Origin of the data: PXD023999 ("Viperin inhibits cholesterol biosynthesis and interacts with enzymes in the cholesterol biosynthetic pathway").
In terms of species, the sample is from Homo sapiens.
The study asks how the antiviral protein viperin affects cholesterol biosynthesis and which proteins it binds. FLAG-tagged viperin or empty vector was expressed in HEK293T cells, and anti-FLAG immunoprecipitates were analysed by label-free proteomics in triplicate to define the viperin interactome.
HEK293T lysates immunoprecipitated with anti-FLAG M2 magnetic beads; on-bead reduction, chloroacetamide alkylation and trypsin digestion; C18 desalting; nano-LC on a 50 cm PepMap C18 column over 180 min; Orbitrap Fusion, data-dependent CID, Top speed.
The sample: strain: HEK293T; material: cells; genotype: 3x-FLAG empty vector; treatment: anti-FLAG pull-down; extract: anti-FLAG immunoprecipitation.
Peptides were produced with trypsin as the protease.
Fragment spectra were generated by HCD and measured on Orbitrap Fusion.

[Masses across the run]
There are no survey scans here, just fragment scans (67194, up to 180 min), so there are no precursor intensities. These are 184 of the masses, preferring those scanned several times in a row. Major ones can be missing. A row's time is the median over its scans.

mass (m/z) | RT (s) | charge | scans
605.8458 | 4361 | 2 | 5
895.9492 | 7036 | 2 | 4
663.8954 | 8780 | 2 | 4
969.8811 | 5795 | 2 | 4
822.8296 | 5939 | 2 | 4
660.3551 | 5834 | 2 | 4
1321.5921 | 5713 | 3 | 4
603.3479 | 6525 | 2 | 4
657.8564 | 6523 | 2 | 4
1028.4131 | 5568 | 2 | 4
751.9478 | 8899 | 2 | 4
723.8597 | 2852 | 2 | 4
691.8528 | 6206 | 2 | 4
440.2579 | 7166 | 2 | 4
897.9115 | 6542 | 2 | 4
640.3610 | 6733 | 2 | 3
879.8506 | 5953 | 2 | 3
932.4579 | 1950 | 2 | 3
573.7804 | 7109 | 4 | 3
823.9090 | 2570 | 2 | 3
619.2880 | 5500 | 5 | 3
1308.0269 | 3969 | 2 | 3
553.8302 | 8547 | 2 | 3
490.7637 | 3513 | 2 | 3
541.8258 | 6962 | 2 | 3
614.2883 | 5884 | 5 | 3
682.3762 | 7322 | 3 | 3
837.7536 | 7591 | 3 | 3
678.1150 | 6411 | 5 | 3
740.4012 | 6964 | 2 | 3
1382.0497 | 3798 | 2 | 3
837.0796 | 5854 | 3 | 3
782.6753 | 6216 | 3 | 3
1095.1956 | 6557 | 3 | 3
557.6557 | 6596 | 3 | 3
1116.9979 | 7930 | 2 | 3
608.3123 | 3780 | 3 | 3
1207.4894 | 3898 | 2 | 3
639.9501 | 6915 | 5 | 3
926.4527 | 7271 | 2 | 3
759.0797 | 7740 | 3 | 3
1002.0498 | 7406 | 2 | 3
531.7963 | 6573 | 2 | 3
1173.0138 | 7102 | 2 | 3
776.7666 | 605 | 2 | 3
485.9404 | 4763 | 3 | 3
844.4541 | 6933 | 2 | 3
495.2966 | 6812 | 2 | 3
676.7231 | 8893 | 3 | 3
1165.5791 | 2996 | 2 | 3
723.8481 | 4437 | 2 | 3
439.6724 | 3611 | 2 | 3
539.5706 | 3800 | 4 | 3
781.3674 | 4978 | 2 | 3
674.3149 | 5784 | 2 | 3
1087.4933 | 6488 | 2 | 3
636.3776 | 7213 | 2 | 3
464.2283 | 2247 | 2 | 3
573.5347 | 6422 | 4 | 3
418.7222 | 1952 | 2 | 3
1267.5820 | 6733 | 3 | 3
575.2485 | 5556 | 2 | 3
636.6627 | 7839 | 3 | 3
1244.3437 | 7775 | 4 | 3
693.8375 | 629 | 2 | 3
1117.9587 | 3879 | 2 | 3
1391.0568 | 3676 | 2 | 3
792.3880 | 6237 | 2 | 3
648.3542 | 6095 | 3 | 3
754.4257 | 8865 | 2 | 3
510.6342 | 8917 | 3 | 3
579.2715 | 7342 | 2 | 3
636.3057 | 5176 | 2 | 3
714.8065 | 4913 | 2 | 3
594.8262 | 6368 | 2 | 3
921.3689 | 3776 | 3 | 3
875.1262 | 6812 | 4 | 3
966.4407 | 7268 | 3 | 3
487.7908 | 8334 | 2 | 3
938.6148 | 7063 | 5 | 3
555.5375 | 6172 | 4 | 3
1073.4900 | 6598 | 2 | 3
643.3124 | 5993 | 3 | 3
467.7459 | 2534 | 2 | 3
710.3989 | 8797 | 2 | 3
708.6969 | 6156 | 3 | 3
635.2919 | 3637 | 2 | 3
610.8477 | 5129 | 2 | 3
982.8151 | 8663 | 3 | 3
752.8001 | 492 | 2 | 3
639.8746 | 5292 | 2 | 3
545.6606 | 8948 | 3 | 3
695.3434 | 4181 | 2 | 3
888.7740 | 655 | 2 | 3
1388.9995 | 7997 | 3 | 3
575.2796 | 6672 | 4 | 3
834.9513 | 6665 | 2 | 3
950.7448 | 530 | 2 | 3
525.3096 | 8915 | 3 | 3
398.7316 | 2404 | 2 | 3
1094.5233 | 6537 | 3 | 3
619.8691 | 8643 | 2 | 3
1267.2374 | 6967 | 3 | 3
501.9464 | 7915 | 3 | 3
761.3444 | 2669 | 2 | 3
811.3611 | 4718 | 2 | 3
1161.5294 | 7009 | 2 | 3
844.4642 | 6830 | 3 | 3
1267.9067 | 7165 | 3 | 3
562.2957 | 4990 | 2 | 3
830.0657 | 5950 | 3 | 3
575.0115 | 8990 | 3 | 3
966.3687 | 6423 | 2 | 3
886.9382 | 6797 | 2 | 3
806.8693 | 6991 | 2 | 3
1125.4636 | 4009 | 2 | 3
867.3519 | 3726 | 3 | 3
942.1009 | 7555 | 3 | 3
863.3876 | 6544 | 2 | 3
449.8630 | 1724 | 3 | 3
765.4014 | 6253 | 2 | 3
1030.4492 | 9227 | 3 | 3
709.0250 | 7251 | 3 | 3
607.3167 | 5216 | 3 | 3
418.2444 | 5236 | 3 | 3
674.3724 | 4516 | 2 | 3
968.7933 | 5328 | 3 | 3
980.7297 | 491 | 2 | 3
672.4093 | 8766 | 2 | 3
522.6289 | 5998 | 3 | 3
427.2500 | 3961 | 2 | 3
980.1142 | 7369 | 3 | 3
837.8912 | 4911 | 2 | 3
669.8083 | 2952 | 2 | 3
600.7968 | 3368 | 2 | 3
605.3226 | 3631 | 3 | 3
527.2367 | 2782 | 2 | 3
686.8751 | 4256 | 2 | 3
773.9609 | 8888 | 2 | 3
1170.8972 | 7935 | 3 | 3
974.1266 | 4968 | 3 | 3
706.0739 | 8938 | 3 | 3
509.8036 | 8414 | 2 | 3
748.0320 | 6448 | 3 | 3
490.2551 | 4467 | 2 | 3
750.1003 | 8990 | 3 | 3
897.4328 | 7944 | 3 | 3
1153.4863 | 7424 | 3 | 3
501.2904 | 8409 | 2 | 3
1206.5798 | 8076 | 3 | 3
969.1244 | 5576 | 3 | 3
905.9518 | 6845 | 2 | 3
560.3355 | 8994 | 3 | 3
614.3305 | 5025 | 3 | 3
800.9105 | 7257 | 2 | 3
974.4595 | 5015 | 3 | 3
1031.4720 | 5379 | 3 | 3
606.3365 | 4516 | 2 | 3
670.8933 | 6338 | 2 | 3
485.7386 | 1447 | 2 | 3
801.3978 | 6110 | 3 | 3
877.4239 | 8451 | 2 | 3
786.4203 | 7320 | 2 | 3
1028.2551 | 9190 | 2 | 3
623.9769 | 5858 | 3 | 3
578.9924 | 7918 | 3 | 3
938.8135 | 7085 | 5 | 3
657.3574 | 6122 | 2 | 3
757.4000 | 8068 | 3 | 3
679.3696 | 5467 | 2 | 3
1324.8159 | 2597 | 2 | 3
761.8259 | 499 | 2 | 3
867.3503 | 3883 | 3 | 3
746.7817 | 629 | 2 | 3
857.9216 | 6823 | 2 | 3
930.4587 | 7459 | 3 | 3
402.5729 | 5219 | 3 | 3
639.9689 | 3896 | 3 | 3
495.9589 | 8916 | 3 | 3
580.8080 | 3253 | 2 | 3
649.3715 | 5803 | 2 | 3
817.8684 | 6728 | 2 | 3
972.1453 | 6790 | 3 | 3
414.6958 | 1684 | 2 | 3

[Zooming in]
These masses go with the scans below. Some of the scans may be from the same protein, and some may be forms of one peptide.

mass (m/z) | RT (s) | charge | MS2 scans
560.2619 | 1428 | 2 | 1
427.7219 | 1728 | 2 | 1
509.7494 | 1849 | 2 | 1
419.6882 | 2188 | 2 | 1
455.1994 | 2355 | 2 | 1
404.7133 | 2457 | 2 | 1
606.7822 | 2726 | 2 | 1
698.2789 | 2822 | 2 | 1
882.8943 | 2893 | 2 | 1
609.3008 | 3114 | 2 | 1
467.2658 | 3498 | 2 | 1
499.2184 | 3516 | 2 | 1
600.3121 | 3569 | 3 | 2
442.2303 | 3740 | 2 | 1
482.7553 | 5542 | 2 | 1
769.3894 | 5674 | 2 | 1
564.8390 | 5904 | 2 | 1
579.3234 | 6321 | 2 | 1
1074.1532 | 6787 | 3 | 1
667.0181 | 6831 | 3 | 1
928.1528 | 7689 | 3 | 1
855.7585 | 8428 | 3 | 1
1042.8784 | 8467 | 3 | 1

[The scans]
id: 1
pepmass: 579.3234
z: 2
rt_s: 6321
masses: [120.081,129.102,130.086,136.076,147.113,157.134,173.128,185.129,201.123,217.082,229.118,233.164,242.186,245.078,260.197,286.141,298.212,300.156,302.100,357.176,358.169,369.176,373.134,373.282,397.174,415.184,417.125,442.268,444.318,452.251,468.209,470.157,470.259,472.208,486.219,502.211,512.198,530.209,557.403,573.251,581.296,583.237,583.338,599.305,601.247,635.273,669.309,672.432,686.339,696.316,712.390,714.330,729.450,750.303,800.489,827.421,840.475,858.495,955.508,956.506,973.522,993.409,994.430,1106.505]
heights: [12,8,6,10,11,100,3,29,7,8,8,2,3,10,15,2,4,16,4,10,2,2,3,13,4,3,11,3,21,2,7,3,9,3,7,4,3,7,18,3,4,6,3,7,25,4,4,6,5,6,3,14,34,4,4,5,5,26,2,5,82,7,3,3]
Peak annotations: 157.134 is a2+, 973.522 is y9+, 729.450 is y7+, 185.129 is b2+, 858.495 is y8+, 601.247 is b6+, 444.318 is y4+, 557.403 is y5+, 300.156 is b3+, 260.197 is y2+, 714.330 is b7+, 373.282 is y3+, 147.113 is y1+, 417.125 is internal DEGD, 357.176 is internal GDIA, 245.078 is internal DE, 229.118 is internal LD, 129.102 is y1-H2O+, 217.082 is internal DE-CO, 201.123 is internal LD-CO, 468.209 is b5-H2O+, 486.219 is b5+, 696.316 is b7-H2O+, 672.432 is y6+, 130.086 is y1-NH3+, 583.237 is b6-H2O+, 686.339 is a7+, 302.100 is internal DEG, 298.212 is internal IAL, 242.186 is y2-H2O+, 573.251 is a6+, 415.184 is internal LDEG, 955.508 is y9-H2O+, 286.141 is internal GDI
Best hit: ALDEGDIALLK
Match probability: 0.99

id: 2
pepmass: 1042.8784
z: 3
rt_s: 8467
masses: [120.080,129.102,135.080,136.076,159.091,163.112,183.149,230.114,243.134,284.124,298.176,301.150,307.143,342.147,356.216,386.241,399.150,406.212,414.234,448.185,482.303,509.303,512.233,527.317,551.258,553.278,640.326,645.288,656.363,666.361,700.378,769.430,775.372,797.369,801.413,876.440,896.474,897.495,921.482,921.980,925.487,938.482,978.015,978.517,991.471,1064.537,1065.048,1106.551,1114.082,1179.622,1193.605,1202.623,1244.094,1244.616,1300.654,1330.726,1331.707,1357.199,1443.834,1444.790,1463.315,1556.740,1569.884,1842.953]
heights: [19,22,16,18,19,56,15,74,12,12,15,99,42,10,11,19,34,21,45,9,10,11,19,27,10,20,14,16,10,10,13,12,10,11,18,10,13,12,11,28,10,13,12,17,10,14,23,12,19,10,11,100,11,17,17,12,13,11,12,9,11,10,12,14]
Peak annotations: 301.150 is b3+, 230.114 is b2+, 414.234 is b4+, 307.143 is y2+, 399.150 is internal PDAD, 921.980 is y16++, 527.317 is b5+, 129.102 is y1-H2O+, 406.212 is y3+, 553.278 is y4+, 386.241 is a4+, 512.233 is internal PDADI, 120.080 is immonium F, 1114.082 is y20++, 978.517 is y17++, 1300.654 is y23++, 1064.537 is y19++, 640.326 is internal PDADIK, 1842.953 is y16+, 1331.707 is y11+, 284.124 is b3-NH3+, 243.134 is internal LE, 1106.551 is y9+, 1244.094 is y22++, 509.303 is b5-H2O+, 1357.199 is y24++, 356.216 is internal LLE, 666.361 is y5+, 1444.790 is y12+
Best hit: TQAILLEMVGDLPDADIKPPEN[Deamidated]VLFVC[Carbamidomethyl]K
Match probability: 0.65

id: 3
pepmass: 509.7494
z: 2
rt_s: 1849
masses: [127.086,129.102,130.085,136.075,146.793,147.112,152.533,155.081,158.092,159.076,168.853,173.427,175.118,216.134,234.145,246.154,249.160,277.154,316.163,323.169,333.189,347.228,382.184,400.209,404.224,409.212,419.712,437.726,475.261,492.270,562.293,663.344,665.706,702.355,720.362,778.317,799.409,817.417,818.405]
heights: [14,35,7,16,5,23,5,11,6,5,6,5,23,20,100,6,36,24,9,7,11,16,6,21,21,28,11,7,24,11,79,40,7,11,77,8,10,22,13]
Peak annotations: 562.293 is y6+, 720.362 is y8+, 663.344 is y7+, 409.212 is y9++, 475.261 is y5+, 175.118 is y1+, 817.417 is y9+, 404.224 is y4+, 400.209 is y9-H2O++, 127.086 is internal GP-CO, 155.081 is internal GP, 333.189 is y3+, 702.355 is y8-H2O+, 799.409 is y9-H2O+, 316.163 is y3-NH3+, 323.169 is y7-H2O++, 437.726 is y10++, 246.154 is y2+, 158.092 is y1-NH3+, 159.076 is internal GT
Best hit: SGGPGTSAASAR
Match probability: 0.99

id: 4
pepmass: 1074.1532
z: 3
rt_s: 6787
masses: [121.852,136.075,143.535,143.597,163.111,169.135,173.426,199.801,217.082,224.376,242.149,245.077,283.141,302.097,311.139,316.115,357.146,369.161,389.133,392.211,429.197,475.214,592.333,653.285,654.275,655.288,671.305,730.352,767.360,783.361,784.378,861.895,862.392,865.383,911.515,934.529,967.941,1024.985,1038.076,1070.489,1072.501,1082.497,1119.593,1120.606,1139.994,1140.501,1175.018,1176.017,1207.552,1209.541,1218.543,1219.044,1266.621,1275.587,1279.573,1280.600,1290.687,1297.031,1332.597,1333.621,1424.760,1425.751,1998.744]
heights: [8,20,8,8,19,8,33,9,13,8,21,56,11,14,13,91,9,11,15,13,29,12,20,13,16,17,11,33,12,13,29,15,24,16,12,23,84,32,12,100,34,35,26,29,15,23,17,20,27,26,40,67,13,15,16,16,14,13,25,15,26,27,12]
Peak annotations: 1070.489 is y9+, 316.115 is b3+, 967.941 is y18++, 1219.044 is y23++ isotope, 245.077 is b2+, 1218.543 is y23++, 730.352 is y6+, 429.197 is b4+, 784.378 is b7+, 1207.552 is y10+, 1209.541 is y23-H2O++, 1332.597 is y12-NH3+, 862.392 is y16++ isotope, 242.149 is internal LQ, 136.075 is immonium Y, 1175.018 is y22++, 654.275 is b6-NH3+, 389.133 is internal SADD, 861.895 is y16++, 302.097 is internal ADD, 217.082 is a2+, 653.285 is b6-H2O+, 767.360 is b7-NH3+, 671.305 is b6+
Best hit: DEALQNISADDLPDSASQAAHPQDSAFSYR selected as M+1
Match probability: 0.85

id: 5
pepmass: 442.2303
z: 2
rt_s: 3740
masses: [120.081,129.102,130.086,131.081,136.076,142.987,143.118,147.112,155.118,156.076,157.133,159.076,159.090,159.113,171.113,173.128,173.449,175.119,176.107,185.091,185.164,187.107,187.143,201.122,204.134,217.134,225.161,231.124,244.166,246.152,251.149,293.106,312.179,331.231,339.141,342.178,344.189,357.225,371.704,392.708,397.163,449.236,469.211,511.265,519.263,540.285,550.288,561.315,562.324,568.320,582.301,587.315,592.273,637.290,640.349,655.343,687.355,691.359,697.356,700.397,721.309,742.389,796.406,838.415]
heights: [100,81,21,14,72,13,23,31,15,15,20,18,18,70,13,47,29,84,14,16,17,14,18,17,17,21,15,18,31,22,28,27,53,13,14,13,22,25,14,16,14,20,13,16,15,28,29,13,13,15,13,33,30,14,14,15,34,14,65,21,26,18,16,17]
Peak annotations: 120.081 is immonium F, 175.119 is y1+, 159.113 is a2+, 697.356 is y5+, 312.179 is y2+, 550.288 is y4+, 449.236 is y3+, 796.406 is y6+, 187.107 is b2+
Best hit: SVFTHHR
Match probability: 0.99

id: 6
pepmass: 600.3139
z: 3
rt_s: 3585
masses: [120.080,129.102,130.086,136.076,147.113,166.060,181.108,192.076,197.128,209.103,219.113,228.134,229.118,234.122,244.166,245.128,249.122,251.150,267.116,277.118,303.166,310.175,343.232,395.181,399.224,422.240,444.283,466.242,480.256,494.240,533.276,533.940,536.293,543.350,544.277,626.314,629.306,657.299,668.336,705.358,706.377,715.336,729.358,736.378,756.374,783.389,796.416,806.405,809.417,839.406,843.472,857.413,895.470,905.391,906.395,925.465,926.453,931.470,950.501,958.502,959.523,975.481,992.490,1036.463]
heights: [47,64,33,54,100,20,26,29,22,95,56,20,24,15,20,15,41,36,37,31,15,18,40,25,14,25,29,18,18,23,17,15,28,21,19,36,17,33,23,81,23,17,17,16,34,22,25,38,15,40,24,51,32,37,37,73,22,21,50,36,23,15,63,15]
Peak annotations: none made
Best hit: none found

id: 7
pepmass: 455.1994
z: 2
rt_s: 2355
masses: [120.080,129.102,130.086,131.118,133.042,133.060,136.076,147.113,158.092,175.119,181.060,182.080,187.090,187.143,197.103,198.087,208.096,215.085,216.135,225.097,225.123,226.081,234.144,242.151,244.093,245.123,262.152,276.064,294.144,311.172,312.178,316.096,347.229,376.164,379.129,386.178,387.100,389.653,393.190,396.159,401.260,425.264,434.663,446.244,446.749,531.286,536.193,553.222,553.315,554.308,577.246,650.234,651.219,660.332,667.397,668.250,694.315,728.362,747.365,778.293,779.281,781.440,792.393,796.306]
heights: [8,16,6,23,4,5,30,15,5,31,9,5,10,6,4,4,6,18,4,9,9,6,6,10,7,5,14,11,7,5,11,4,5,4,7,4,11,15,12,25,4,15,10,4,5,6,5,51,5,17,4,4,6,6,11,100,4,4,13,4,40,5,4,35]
Peak annotations: 668.250 is y5+, 553.222 is y4+, 779.281 is y6-NH3+, 796.306 is y6+, 175.119 is y1+, 389.653 is y6-H2O++, 262.152 is y2+, 393.190 is y3+, 276.064 is internal DC[Carbamidomethyl], 242.151 is b2+, 225.123 is b2-NH3+, 244.093 is internal QD, 651.219 is y5-NH3+, 245.123 is y2-NH3+, 158.092 is y1-NH3+, 536.193 is y4-NH3+, 650.234 is y5-H2O+, 778.293 is y6-H2O+, 376.164 is y3-NH3+, 133.042 is immonium C(cam)
Best hit: LQDC[Carbamidomethyl]MSR
Match probability: 0.99

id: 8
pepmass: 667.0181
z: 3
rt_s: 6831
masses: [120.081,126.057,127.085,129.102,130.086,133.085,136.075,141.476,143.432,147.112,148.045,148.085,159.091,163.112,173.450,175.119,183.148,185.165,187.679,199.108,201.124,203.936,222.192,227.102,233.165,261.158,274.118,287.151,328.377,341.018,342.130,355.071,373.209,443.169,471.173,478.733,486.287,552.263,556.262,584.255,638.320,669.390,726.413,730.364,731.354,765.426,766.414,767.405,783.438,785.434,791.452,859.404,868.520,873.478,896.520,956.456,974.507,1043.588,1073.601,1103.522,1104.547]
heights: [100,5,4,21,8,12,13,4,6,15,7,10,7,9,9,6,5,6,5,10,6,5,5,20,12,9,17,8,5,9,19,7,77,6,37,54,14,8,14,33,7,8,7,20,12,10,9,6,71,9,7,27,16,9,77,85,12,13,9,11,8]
Peak annotations: 120.081 is immonium F, 956.456 is y8+, 373.209 is y3+, 896.520 is b9+, 783.438 is b8+, 478.733 is y8++, 471.173 is internal PEDE, 584.255 is internal PEDEI, 859.404 is y7+, 129.102 is y1-H2O+, 730.364 is y6+, 227.102 is internal PE, 342.130 is internal PED, 868.520 is a9+, 147.112 is y1+, 486.287 is y4+, 1043.588 is b10+, 233.165 is internal IF-CO, 1103.522 is y9+, 765.426 is b8-H2O+, 199.108 is internal PE-CO, 766.414 is b8-NH3+, 261.158 is internal IF, 552.263 is y9++, 669.390 is b6+, 130.086 is y1-NH3+, 726.413 is b7+
Best hit: KLQDLAGGIFPEDEIPEK
Match probability: 0.99

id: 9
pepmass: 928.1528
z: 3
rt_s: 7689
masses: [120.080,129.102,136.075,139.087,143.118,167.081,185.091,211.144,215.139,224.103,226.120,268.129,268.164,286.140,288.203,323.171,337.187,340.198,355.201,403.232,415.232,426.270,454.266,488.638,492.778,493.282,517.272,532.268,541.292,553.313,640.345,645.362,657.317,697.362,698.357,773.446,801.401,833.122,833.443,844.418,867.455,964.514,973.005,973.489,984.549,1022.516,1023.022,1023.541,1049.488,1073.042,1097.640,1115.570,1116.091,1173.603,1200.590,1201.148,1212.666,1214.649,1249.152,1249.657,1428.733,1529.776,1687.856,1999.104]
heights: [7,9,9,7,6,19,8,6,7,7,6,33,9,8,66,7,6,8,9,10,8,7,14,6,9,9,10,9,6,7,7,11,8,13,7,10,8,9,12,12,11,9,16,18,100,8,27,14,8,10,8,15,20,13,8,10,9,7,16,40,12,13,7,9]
Peak annotations: 984.549 is y8+, 288.203 is y2+, 1249.657 is y24++ isotope, 268.129 is b3-H2O+, 167.081 is b2-H2O+, 973.005 is y18++, 1249.152 is y24++, 1115.570 is y21++, 454.266 is internal PGLSV, 1529.776 is y13+, 1428.733 is y12+, 844.418 is y15++, 645.362 is y5+, 403.232 is y3+, 773.446 is y6+, 1212.666 is y10+, 532.268 is y4+, 493.282 is y8++ isotope, 964.514 is b11-H2O+, 268.164 is internal PGL, 492.778 is y8++, 1022.516 is y19++, 1097.640 is y9+, 340.198 is internal PNK, 286.140 is b3+, 185.091 is b2+, 1687.856 is y15+, 211.144 is internal IP
Best hit: PSTPGLSVVSGISATSEDIPNKIEDLR
Match probability: 0.99

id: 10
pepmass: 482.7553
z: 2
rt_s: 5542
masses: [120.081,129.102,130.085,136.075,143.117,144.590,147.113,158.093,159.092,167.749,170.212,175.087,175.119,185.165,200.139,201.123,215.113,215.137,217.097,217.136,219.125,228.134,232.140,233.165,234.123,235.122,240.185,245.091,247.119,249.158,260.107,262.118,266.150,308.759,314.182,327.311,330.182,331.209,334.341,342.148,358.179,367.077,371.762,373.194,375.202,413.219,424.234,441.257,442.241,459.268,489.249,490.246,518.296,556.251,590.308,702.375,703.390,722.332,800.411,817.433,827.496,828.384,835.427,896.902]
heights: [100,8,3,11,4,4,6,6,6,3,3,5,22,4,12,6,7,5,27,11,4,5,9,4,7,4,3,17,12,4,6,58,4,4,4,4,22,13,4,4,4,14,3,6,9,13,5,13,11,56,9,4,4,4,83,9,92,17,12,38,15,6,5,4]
Peak annotations: 120.081 is immonium F, 703.390 is y6+, 590.308 is y5+, 262.118 is b2+, 459.268 is y4+, 817.433 is y7+, 175.119 is y1+, 245.091 is b2-NH3+, 331.209 is y3+, 441.257 is y4-H2O+, 800.411 is y7-NH3+, 200.139 is internal NL-CO, 442.241 is y4-NH3+, 232.140 is y2+, 375.202 is b3+, 234.123 is a2+, 215.113 is y2-NH3+, 158.093 is y1-NH3+, 260.107 is internal MQ, 228.134 is internal NL, 358.179 is b3-NH3+, 314.182 is y3-NH3+
Best hit: FNLMQVGR
Match probability: 0.99

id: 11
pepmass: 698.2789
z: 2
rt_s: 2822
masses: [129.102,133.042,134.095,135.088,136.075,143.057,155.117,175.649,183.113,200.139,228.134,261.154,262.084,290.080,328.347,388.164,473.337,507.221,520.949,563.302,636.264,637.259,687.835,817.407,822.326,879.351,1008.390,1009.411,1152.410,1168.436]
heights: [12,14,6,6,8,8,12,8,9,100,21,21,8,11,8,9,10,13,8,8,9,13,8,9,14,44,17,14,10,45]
Peak annotations: 200.139 is a2+, 879.351 is y8+, 261.154 is y2+, 228.134 is b2+, 1008.390 is y9+, 822.326 is y7+, 133.042 is immonium C(cam), 507.221 is y4+, 129.102 is y1-H2O+, 290.080 is internal C[Carbamidomethyl]E, 636.264 is y5+, 388.164 is b3+, 262.084 is internal C[Carbamidomethyl]E-CO
Best hit: NIC[Carbamidomethyl]EGGEEMDNK
Match probability: 0.99

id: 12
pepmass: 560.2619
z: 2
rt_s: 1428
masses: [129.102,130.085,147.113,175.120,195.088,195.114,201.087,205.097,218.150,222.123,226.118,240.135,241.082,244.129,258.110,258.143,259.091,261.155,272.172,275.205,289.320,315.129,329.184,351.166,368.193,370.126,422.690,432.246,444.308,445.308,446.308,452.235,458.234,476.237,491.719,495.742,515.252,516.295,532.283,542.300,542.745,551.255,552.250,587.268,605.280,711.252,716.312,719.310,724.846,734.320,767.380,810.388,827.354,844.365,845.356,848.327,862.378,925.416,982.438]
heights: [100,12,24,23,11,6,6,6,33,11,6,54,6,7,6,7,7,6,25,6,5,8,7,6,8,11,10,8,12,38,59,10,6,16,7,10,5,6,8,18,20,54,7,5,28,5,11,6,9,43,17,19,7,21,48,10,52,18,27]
Peak annotations: 129.102 is y1-H2O+, 551.255 is precursor-H2O++, 240.135 is b2-H2O+, 862.378 is y7+, 845.356 is y7-NH3+, 734.320 is y6+, 218.150 is y2+, 605.280 is y5+, 147.113 is y1+, 844.365 is y7-H2O+, 476.237 is y4+, 130.085 is y1-NH3+, 716.312 is y6-H2O+, 422.690 is y7-H2O++, 495.742 is y8++, 368.193 is b3-H2O+, 258.143 is b2+, 259.091 is internal EE, 329.184 is y3-H2O+, 241.082 is internal EE-H2O, 201.087 is internal EA, 258.110 is internal QE, 587.268 is y5-H2O+, 515.252 is b4+
Best hit: EKQEEEEAK
Match probability: 0.99

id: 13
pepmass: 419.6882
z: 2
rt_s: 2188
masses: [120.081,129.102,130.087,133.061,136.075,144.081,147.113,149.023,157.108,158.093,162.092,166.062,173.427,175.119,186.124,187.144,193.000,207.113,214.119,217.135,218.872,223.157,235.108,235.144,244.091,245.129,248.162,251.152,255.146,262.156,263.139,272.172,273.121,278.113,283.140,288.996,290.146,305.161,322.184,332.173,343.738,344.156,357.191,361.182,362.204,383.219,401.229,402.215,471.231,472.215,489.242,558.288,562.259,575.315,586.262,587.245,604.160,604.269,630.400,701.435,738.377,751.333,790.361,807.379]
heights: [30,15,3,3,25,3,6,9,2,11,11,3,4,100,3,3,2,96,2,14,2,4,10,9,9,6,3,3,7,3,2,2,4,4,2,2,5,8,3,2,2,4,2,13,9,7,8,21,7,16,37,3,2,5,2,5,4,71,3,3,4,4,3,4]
Peak annotations: 175.119 is y1+, 207.113 is a2+, 604.269 is y5+, 489.242 is y4+, 120.081 is immonium F, 472.215 is y4-NH3+, 361.182 is y3+, 158.093 is y1-NH3+, 235.108 is b2+, 244.091 is internal DQ, 471.231 is y4-H2O+, 587.245 is y5-NH3+, 290.146 is y2+, 751.333 is y6+, 344.156 is y3-NH3+, 273.121 is y2-NH3+, 157.108 is y1-H2O+, 586.262 is y5-H2O+
Best hit: SFDQADR
Match probability: 0.99

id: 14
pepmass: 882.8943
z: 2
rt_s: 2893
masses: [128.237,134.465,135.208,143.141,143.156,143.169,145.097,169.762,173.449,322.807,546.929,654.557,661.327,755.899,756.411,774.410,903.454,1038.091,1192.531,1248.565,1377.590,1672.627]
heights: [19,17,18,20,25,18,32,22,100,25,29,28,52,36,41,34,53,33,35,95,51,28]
Peak annotations: 1248.565 is y10+, 903.454 is y7+, 661.327 is y5+, 774.410 is y6+, 145.097 is a2+
Best hit: TASQEGC[Carbamidomethyl]QELTQEQR
Match probability: 0.90

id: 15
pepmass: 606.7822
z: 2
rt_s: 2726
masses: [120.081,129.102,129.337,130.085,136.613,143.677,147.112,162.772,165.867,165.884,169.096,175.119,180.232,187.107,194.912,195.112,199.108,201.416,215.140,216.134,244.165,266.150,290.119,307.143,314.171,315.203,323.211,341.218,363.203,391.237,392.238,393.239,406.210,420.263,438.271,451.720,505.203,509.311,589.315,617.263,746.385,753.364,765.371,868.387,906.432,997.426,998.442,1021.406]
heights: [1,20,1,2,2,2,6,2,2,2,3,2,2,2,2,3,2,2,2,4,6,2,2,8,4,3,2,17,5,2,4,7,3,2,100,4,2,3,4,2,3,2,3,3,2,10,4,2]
Peak annotations: 129.102 is y1-H2O+, 997.426 is y8+, 307.143 is y2+, 147.112 is y1+, 216.134 is b2+, 406.210 is y3+, 868.387 is y7+, 753.364 is y6+, 290.119 is y2-NH3+, 130.085 is y1-NH3+, 199.108 is b2-NH3+, 906.432 is b8+, 120.081 is immonium F
Best hit: SKEDFAEVC[Carbamidomethyl]K
Match probability: 0.99

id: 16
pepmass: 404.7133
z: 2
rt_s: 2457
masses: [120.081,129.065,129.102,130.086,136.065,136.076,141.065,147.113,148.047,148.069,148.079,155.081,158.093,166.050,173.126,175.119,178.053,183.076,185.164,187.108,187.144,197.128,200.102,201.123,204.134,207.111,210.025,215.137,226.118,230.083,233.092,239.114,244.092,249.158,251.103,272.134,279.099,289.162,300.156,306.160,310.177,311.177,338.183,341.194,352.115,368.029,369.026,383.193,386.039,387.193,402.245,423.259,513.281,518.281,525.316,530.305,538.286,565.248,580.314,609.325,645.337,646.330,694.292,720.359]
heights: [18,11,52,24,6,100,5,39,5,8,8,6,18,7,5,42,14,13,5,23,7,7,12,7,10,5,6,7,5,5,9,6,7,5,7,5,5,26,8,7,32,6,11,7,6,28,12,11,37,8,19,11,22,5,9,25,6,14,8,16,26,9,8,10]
Peak annotations: 136.076 is immonium Y, 129.102 is y1-H2O+, 147.113 is y1+, 310.177 is y2+, 130.086 is y1-NH3+, 609.325 is y5+, 183.076 is b2-NH3+, 200.102 is b2+, 423.259 is y3+, 720.359 is y6-NH3+, 300.156 is internal ADI, 538.286 is y4+
Best hit: AQADIYK
Match probability: 0.98

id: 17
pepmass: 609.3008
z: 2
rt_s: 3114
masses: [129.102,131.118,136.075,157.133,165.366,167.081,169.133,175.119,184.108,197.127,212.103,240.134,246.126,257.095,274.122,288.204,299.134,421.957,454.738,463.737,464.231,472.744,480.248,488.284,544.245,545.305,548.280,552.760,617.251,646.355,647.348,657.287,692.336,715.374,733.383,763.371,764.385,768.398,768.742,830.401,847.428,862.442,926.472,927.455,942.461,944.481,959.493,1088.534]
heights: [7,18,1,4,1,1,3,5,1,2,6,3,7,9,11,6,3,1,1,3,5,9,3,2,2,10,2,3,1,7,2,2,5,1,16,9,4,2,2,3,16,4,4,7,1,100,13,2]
Peak annotations: 944.481 is y9+, 733.383 is y7+, 847.428 is y8+, 274.122 is b2+, 545.305 is y5+, 472.744 is y9++, 646.355 is y6+, 246.126 is a2+, 927.455 is y9-NH3+, 212.103 is internal PN, 288.204 is y2+, 464.231 is y9-NH3++, 175.119 is y1+, 926.472 is y9-H2O+, 463.737 is y9-H2O++, 552.760 is y10++, 830.401 is y8-NH3+, 299.134 is internal PNS, 488.284 is y4+, 544.245 is y10-NH3++, 715.374 is y7-H2O+, 184.108 is internal PN-CO
Best hit: LC[Carbamidomethyl]PNSTGAEIR
Match probability: 0.99
Probably mixed in: KEPVAGSPFER [z=2] - 548.280 is y4+, 692.336 is y6+, 763.371 is y7+, 862.442 is y8+, 959.493 is y9+, 1088.534 is y10+

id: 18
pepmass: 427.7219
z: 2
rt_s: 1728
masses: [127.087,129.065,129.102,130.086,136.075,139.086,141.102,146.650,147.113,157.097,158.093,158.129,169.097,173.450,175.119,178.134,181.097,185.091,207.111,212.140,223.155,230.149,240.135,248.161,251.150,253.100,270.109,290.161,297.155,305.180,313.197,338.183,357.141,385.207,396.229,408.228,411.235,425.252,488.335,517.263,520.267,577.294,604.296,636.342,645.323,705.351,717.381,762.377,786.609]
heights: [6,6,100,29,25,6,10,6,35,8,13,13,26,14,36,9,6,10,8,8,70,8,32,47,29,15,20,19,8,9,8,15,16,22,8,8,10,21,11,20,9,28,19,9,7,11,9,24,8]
Peak annotations: 129.102 is y1-H2O+, 223.155 is a2+, 248.161 is y2+, 147.113 is y1+, 130.086 is y1-NH3+, 251.150 is b2+, 517.263 is y5+, 270.109 is internal PGD, 604.296 is y6+, 357.141 is internal SPGD, 338.183 is b3+, 717.381 is y7+, 230.149 is y2-H2O+
Best hit: HISPGDTK
Match probability: 0.99

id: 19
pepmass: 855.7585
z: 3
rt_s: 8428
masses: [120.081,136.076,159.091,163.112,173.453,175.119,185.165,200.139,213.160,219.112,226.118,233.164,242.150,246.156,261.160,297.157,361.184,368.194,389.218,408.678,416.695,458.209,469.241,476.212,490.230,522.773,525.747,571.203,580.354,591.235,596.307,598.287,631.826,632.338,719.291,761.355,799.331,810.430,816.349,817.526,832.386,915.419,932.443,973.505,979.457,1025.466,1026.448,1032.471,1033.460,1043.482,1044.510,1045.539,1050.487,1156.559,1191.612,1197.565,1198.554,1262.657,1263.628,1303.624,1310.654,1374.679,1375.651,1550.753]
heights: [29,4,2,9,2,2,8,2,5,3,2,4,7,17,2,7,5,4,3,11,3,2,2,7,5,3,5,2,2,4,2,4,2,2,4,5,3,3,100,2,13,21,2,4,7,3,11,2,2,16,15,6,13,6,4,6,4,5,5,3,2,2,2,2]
Peak annotations: 816.349 is y7+, 120.081 is immonium F, 915.419 is y8+, 246.156 is y2+, 1043.482 is y9+, 408.678 is y7++, 1026.448 is y9-NH3+, 185.165 is a2+, 297.157 is internal PAQ, 242.150 is internal IQ, 476.212 is y4+, 1156.559 is y10+, 213.160 is b2+, 1262.657 is b12+, 361.184 is y3+, 761.355 is y13++, 591.235 is y5+, 136.076 is immonium Y, 598.287 is internal PAQATE, 368.194 is internal PAQA, 719.291 is y6+, 973.505 is b9+, 1191.612 is b11+, 233.164 is internal FI-CO, 389.218 is internal FIQ, 1025.466 is y9-H2O+, 1303.624 is y11+, 799.331 is y7-NH3+, 219.112 is internal AF, 810.430 is b8+, 261.160 is internal FI, 571.203 is internal PQDDD, 1374.679 is y12+, 175.119 is y1+, 226.118 is internal PQ, 469.241 is internal PAQAT, 458.209 is y8++, 580.354 is b6+
Best hit: VLPAQATEYAFAFIQVPQDDDAR
Match probability: 0.99

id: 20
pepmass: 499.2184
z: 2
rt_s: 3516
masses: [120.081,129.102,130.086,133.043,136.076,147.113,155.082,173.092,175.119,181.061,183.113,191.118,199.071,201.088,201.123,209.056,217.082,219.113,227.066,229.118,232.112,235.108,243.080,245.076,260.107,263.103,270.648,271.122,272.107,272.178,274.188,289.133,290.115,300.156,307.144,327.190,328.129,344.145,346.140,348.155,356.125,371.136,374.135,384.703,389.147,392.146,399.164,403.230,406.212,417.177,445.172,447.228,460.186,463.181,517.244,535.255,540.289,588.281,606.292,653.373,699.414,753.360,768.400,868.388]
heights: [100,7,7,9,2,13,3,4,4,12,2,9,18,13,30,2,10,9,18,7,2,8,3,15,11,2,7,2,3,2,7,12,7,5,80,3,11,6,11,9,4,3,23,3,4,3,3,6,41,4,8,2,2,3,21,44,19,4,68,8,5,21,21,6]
Compared with scan 15, the neutral mass is about 215.13 Da lighter. Shared peaks include scan 15's y1+, y2+, y3+, y6+ and y7+.
Peak annotations: 120.081 is immonium F, 307.144 is y2+, 606.292 is y5+, 535.255 is y4+, 406.212 is y3+, 374.135 is b3-H2O+, 753.360 is y6+, 517.244 is y4-H2O+, 227.066 is b2-H2O+, 245.076 is b2+, 201.088 is internal AE, 147.113 is y1+, 289.133 is y2-H2O+, 260.107 is internal VC[Carbamidomethyl], 217.082 is a2+, 348.155 is internal FAE, 219.113 is internal FA, 191.118 is internal FA-CO, 133.043 is immonium C(cam), 445.172 is b4-H2O+, 235.108 is internal DF-CO, 129.102 is y1-H2O+, 290.115 is y2-NH3+, 130.086 is y1-NH3+, 868.388 is y7+, 300.156 is internal AEV, 588.281 is y5-H2O+, 173.092 is internal AE-CO, 389.147 is internal EVC[Carbamidomethyl], 463.181 is b4+, 371.136 is internal EVC[Carbamidomethyl]-H2O, 392.146 is b3+, 232.112 is internal VC[Carbamidomethyl]-CO, 263.103 is internal DF, 460.186 is internal AEVC[Carbamidomethyl], 447.228 is internal FAEV
Best hit: EDFAEVC[Carbamidomethyl]K
Match probability: 0.99
Probably mixed in: DIDIHEVR [z=2] - 175.119 is y1+, 229.118 is b2+, 274.188 is y2+, 344.145 is b3+, 403.230 is y3+, 540.289 is y4+, 653.373 is y5+, 768.400 is y6+

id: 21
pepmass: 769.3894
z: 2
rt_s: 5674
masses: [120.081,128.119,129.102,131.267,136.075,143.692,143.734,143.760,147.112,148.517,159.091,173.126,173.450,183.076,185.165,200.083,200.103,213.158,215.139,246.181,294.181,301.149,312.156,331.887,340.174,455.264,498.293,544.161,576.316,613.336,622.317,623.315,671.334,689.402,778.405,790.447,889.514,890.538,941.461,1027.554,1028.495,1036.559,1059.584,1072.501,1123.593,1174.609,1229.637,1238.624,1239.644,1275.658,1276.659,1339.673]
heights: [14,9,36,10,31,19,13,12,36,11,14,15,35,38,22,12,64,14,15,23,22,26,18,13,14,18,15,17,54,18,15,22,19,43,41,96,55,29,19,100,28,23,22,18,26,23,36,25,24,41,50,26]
Peak annotations: 790.447 is y7+, 200.103 is b2+, 889.514 is y8+, 576.316 is y5+, 689.402 is y6+, 183.076 is b2-NH3+, 129.102 is y1-H2O+, 147.112 is y1+, 1123.593 is y10+, 301.149 is b3+, 246.181 is y2+, 1036.559 is y9+, 1059.584 is y10-CH4SO+
Best hit: AQTNSM[Oxidation]VTLGC[Carbamidomethyl]LVK
Match probability: 0.99

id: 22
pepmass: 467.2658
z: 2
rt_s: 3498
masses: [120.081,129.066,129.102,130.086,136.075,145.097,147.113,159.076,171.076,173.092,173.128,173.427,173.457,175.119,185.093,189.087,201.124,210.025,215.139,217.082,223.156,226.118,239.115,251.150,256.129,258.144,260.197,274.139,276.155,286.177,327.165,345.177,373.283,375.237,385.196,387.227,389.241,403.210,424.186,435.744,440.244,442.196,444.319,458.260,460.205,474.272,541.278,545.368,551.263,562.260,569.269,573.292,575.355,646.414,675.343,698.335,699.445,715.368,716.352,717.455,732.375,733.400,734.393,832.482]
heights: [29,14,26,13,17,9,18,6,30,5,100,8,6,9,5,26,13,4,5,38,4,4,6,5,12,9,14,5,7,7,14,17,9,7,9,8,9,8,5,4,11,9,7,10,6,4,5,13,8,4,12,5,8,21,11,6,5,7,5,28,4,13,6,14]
Peak annotations: 217.082 is b2+, 717.455 is y7+, 129.102 is y1-H2O+, 189.087 is a2+, 646.414 is y6+, 147.113 is y1+, 345.177 is internal ATTA, 260.197 is y2+, 832.482 is y8+, 545.368 is y5+, 130.086 is y1-NH3+, 256.129 is internal ATT-H2O, 458.260 is precursor-H2O++, 373.283 is y3+, 387.227 is internal TTAI, 286.177 is internal TAI, 444.319 is y4+, 274.139 is internal ATT, 699.445 is y7-H2O+
Best hit: TDATTAIIK
Match probability: 0.99

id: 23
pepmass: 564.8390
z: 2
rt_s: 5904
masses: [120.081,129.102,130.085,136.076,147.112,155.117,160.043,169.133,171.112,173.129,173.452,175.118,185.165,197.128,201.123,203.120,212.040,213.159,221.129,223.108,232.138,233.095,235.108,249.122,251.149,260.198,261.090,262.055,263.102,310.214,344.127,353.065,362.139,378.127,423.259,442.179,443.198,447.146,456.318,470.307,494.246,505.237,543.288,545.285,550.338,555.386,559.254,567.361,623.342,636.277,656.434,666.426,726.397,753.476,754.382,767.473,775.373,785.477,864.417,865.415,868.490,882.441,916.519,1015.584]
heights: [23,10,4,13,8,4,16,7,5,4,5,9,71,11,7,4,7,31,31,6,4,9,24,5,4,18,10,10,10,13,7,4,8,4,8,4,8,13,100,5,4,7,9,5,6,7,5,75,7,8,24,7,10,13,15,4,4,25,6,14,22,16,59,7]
Peak annotations: 456.318 is y4+, 185.165 is a2+, 916.519 is y8+, 213.159 is b2+, 785.477 is y7+, 656.434 is y6+, 260.198 is y2+, 310.214 is internal PVL, 129.102 is y1-H2O+, 362.139 is internal MET, 147.112 is y1+, 555.386 is y5+, 1015.584 is y9+, 344.127 is internal MET-H2O, 130.085 is y1-NH3+, 767.473 is y7-H2O+
Best hit: IVMETVPVLK
Match probability: 0.99
Probably mixed in: TFQMAEYLK [z=2] - 249.122 is b2+, 423.259 is y3+, 623.342 is y5+, 754.382 is y6+, 882.441 is y7+

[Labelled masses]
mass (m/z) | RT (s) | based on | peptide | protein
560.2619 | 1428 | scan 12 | EKQEEEEAK | HUWE1
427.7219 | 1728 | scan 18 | HISPGDTK | POLR2A
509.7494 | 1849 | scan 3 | SGGPGTSAASAR | MMTAG2
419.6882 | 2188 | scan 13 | SFDQADR | HUWE1
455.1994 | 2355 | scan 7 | LQDC[Carbamidomethyl]MSR | EXOSC8
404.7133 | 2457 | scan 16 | AQADIYK | IKBKG
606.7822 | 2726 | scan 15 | SKEDFAEVC[Carbamidomethyl]K | MMTAG2
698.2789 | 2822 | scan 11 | NIC[Carbamidomethyl]EGGEEMDNK | POLR2A
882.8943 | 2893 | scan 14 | TASQEGC[Carbamidomethyl]QELTQEQR | PEX1
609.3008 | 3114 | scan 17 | LC[Carbamidomethyl]PNSTGAEIR | PSMC2
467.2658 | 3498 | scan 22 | TDATTAIIK | HUWE1
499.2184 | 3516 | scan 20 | EDFAEVC[Carbamidomethyl]K | MMTAG2
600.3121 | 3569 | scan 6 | no label | -
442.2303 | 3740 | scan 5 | SVFTHHR | MMTAG2
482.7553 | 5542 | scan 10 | FNLMQVGR | GAPVD1
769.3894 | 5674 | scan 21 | AQTNSM[Oxidation]VTLGC[Carbamidomethyl]LVK | -
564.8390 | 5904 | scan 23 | IVMETVPVLK | IKBKG
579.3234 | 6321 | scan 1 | ALDEGDIALLK | PSMC2
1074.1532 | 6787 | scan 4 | DEALQNISADDLPDSASQAAHPQDSAFSYR selected as M+1 | GAPVD1
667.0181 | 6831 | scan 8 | KLQDLAGGIFPEDEIPEK | RRP1
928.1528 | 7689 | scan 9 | PSTPGLSVVSGISATSEDIPNKIEDLR | GAPVD1
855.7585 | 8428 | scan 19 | VLPAQATEYAFAFIQVPQDDDAR | SND1
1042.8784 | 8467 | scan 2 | TQAILLEMVGDLPDADIKPPEN[Deamidated]VLFVC[Carbamidomethyl]K (uncertain) | PPIL4, if the peptide is right

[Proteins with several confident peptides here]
- Scans 1 and 17: 2 peptides of 26S proteasome regulatory subunit 7 (PSMC2, P35998). These scans cover residues 24-34 and 376-386 of its 433 residues.
- Scans 3, 5, 15 and 20: 4 peptides of Multiple myeloma tumor-associated protein 2 (MMTAG2, Q9BU76). These scans cover residues 95-104, 146-152 and 155-166 of its 263 residues.
- Scans 4, 9 and 10: 3 peptides of GTPase-activating protein and VPS9 domain-containing protein 1 (GAPVD1, Q14C86). These scans cover residues 339-346, 760-786 and 1089-1118 of its 1478 residues.
- Scans 11 and 18: 2 peptides of DNA-directed RNA polymerase II subunit RPB1 (POLR2A, P24928). These scans cover residues 152-163 and 620-627 of its 1970 residues.
- Scans 12, 13 and 22: 3 peptides of E3 ubiquitin-protein ligase HUWE1 (HUWE1, Q7Z6Z7). These scans cover residues 675-683, 1412-1420 and 4287-4293 of its 4374 residues.
- Scans 16 and 23: 2 peptides of NF-kappa-B essential modulator (IKBKG, Q9Y6K9). These scans cover residues 293-309 of its 419 residues.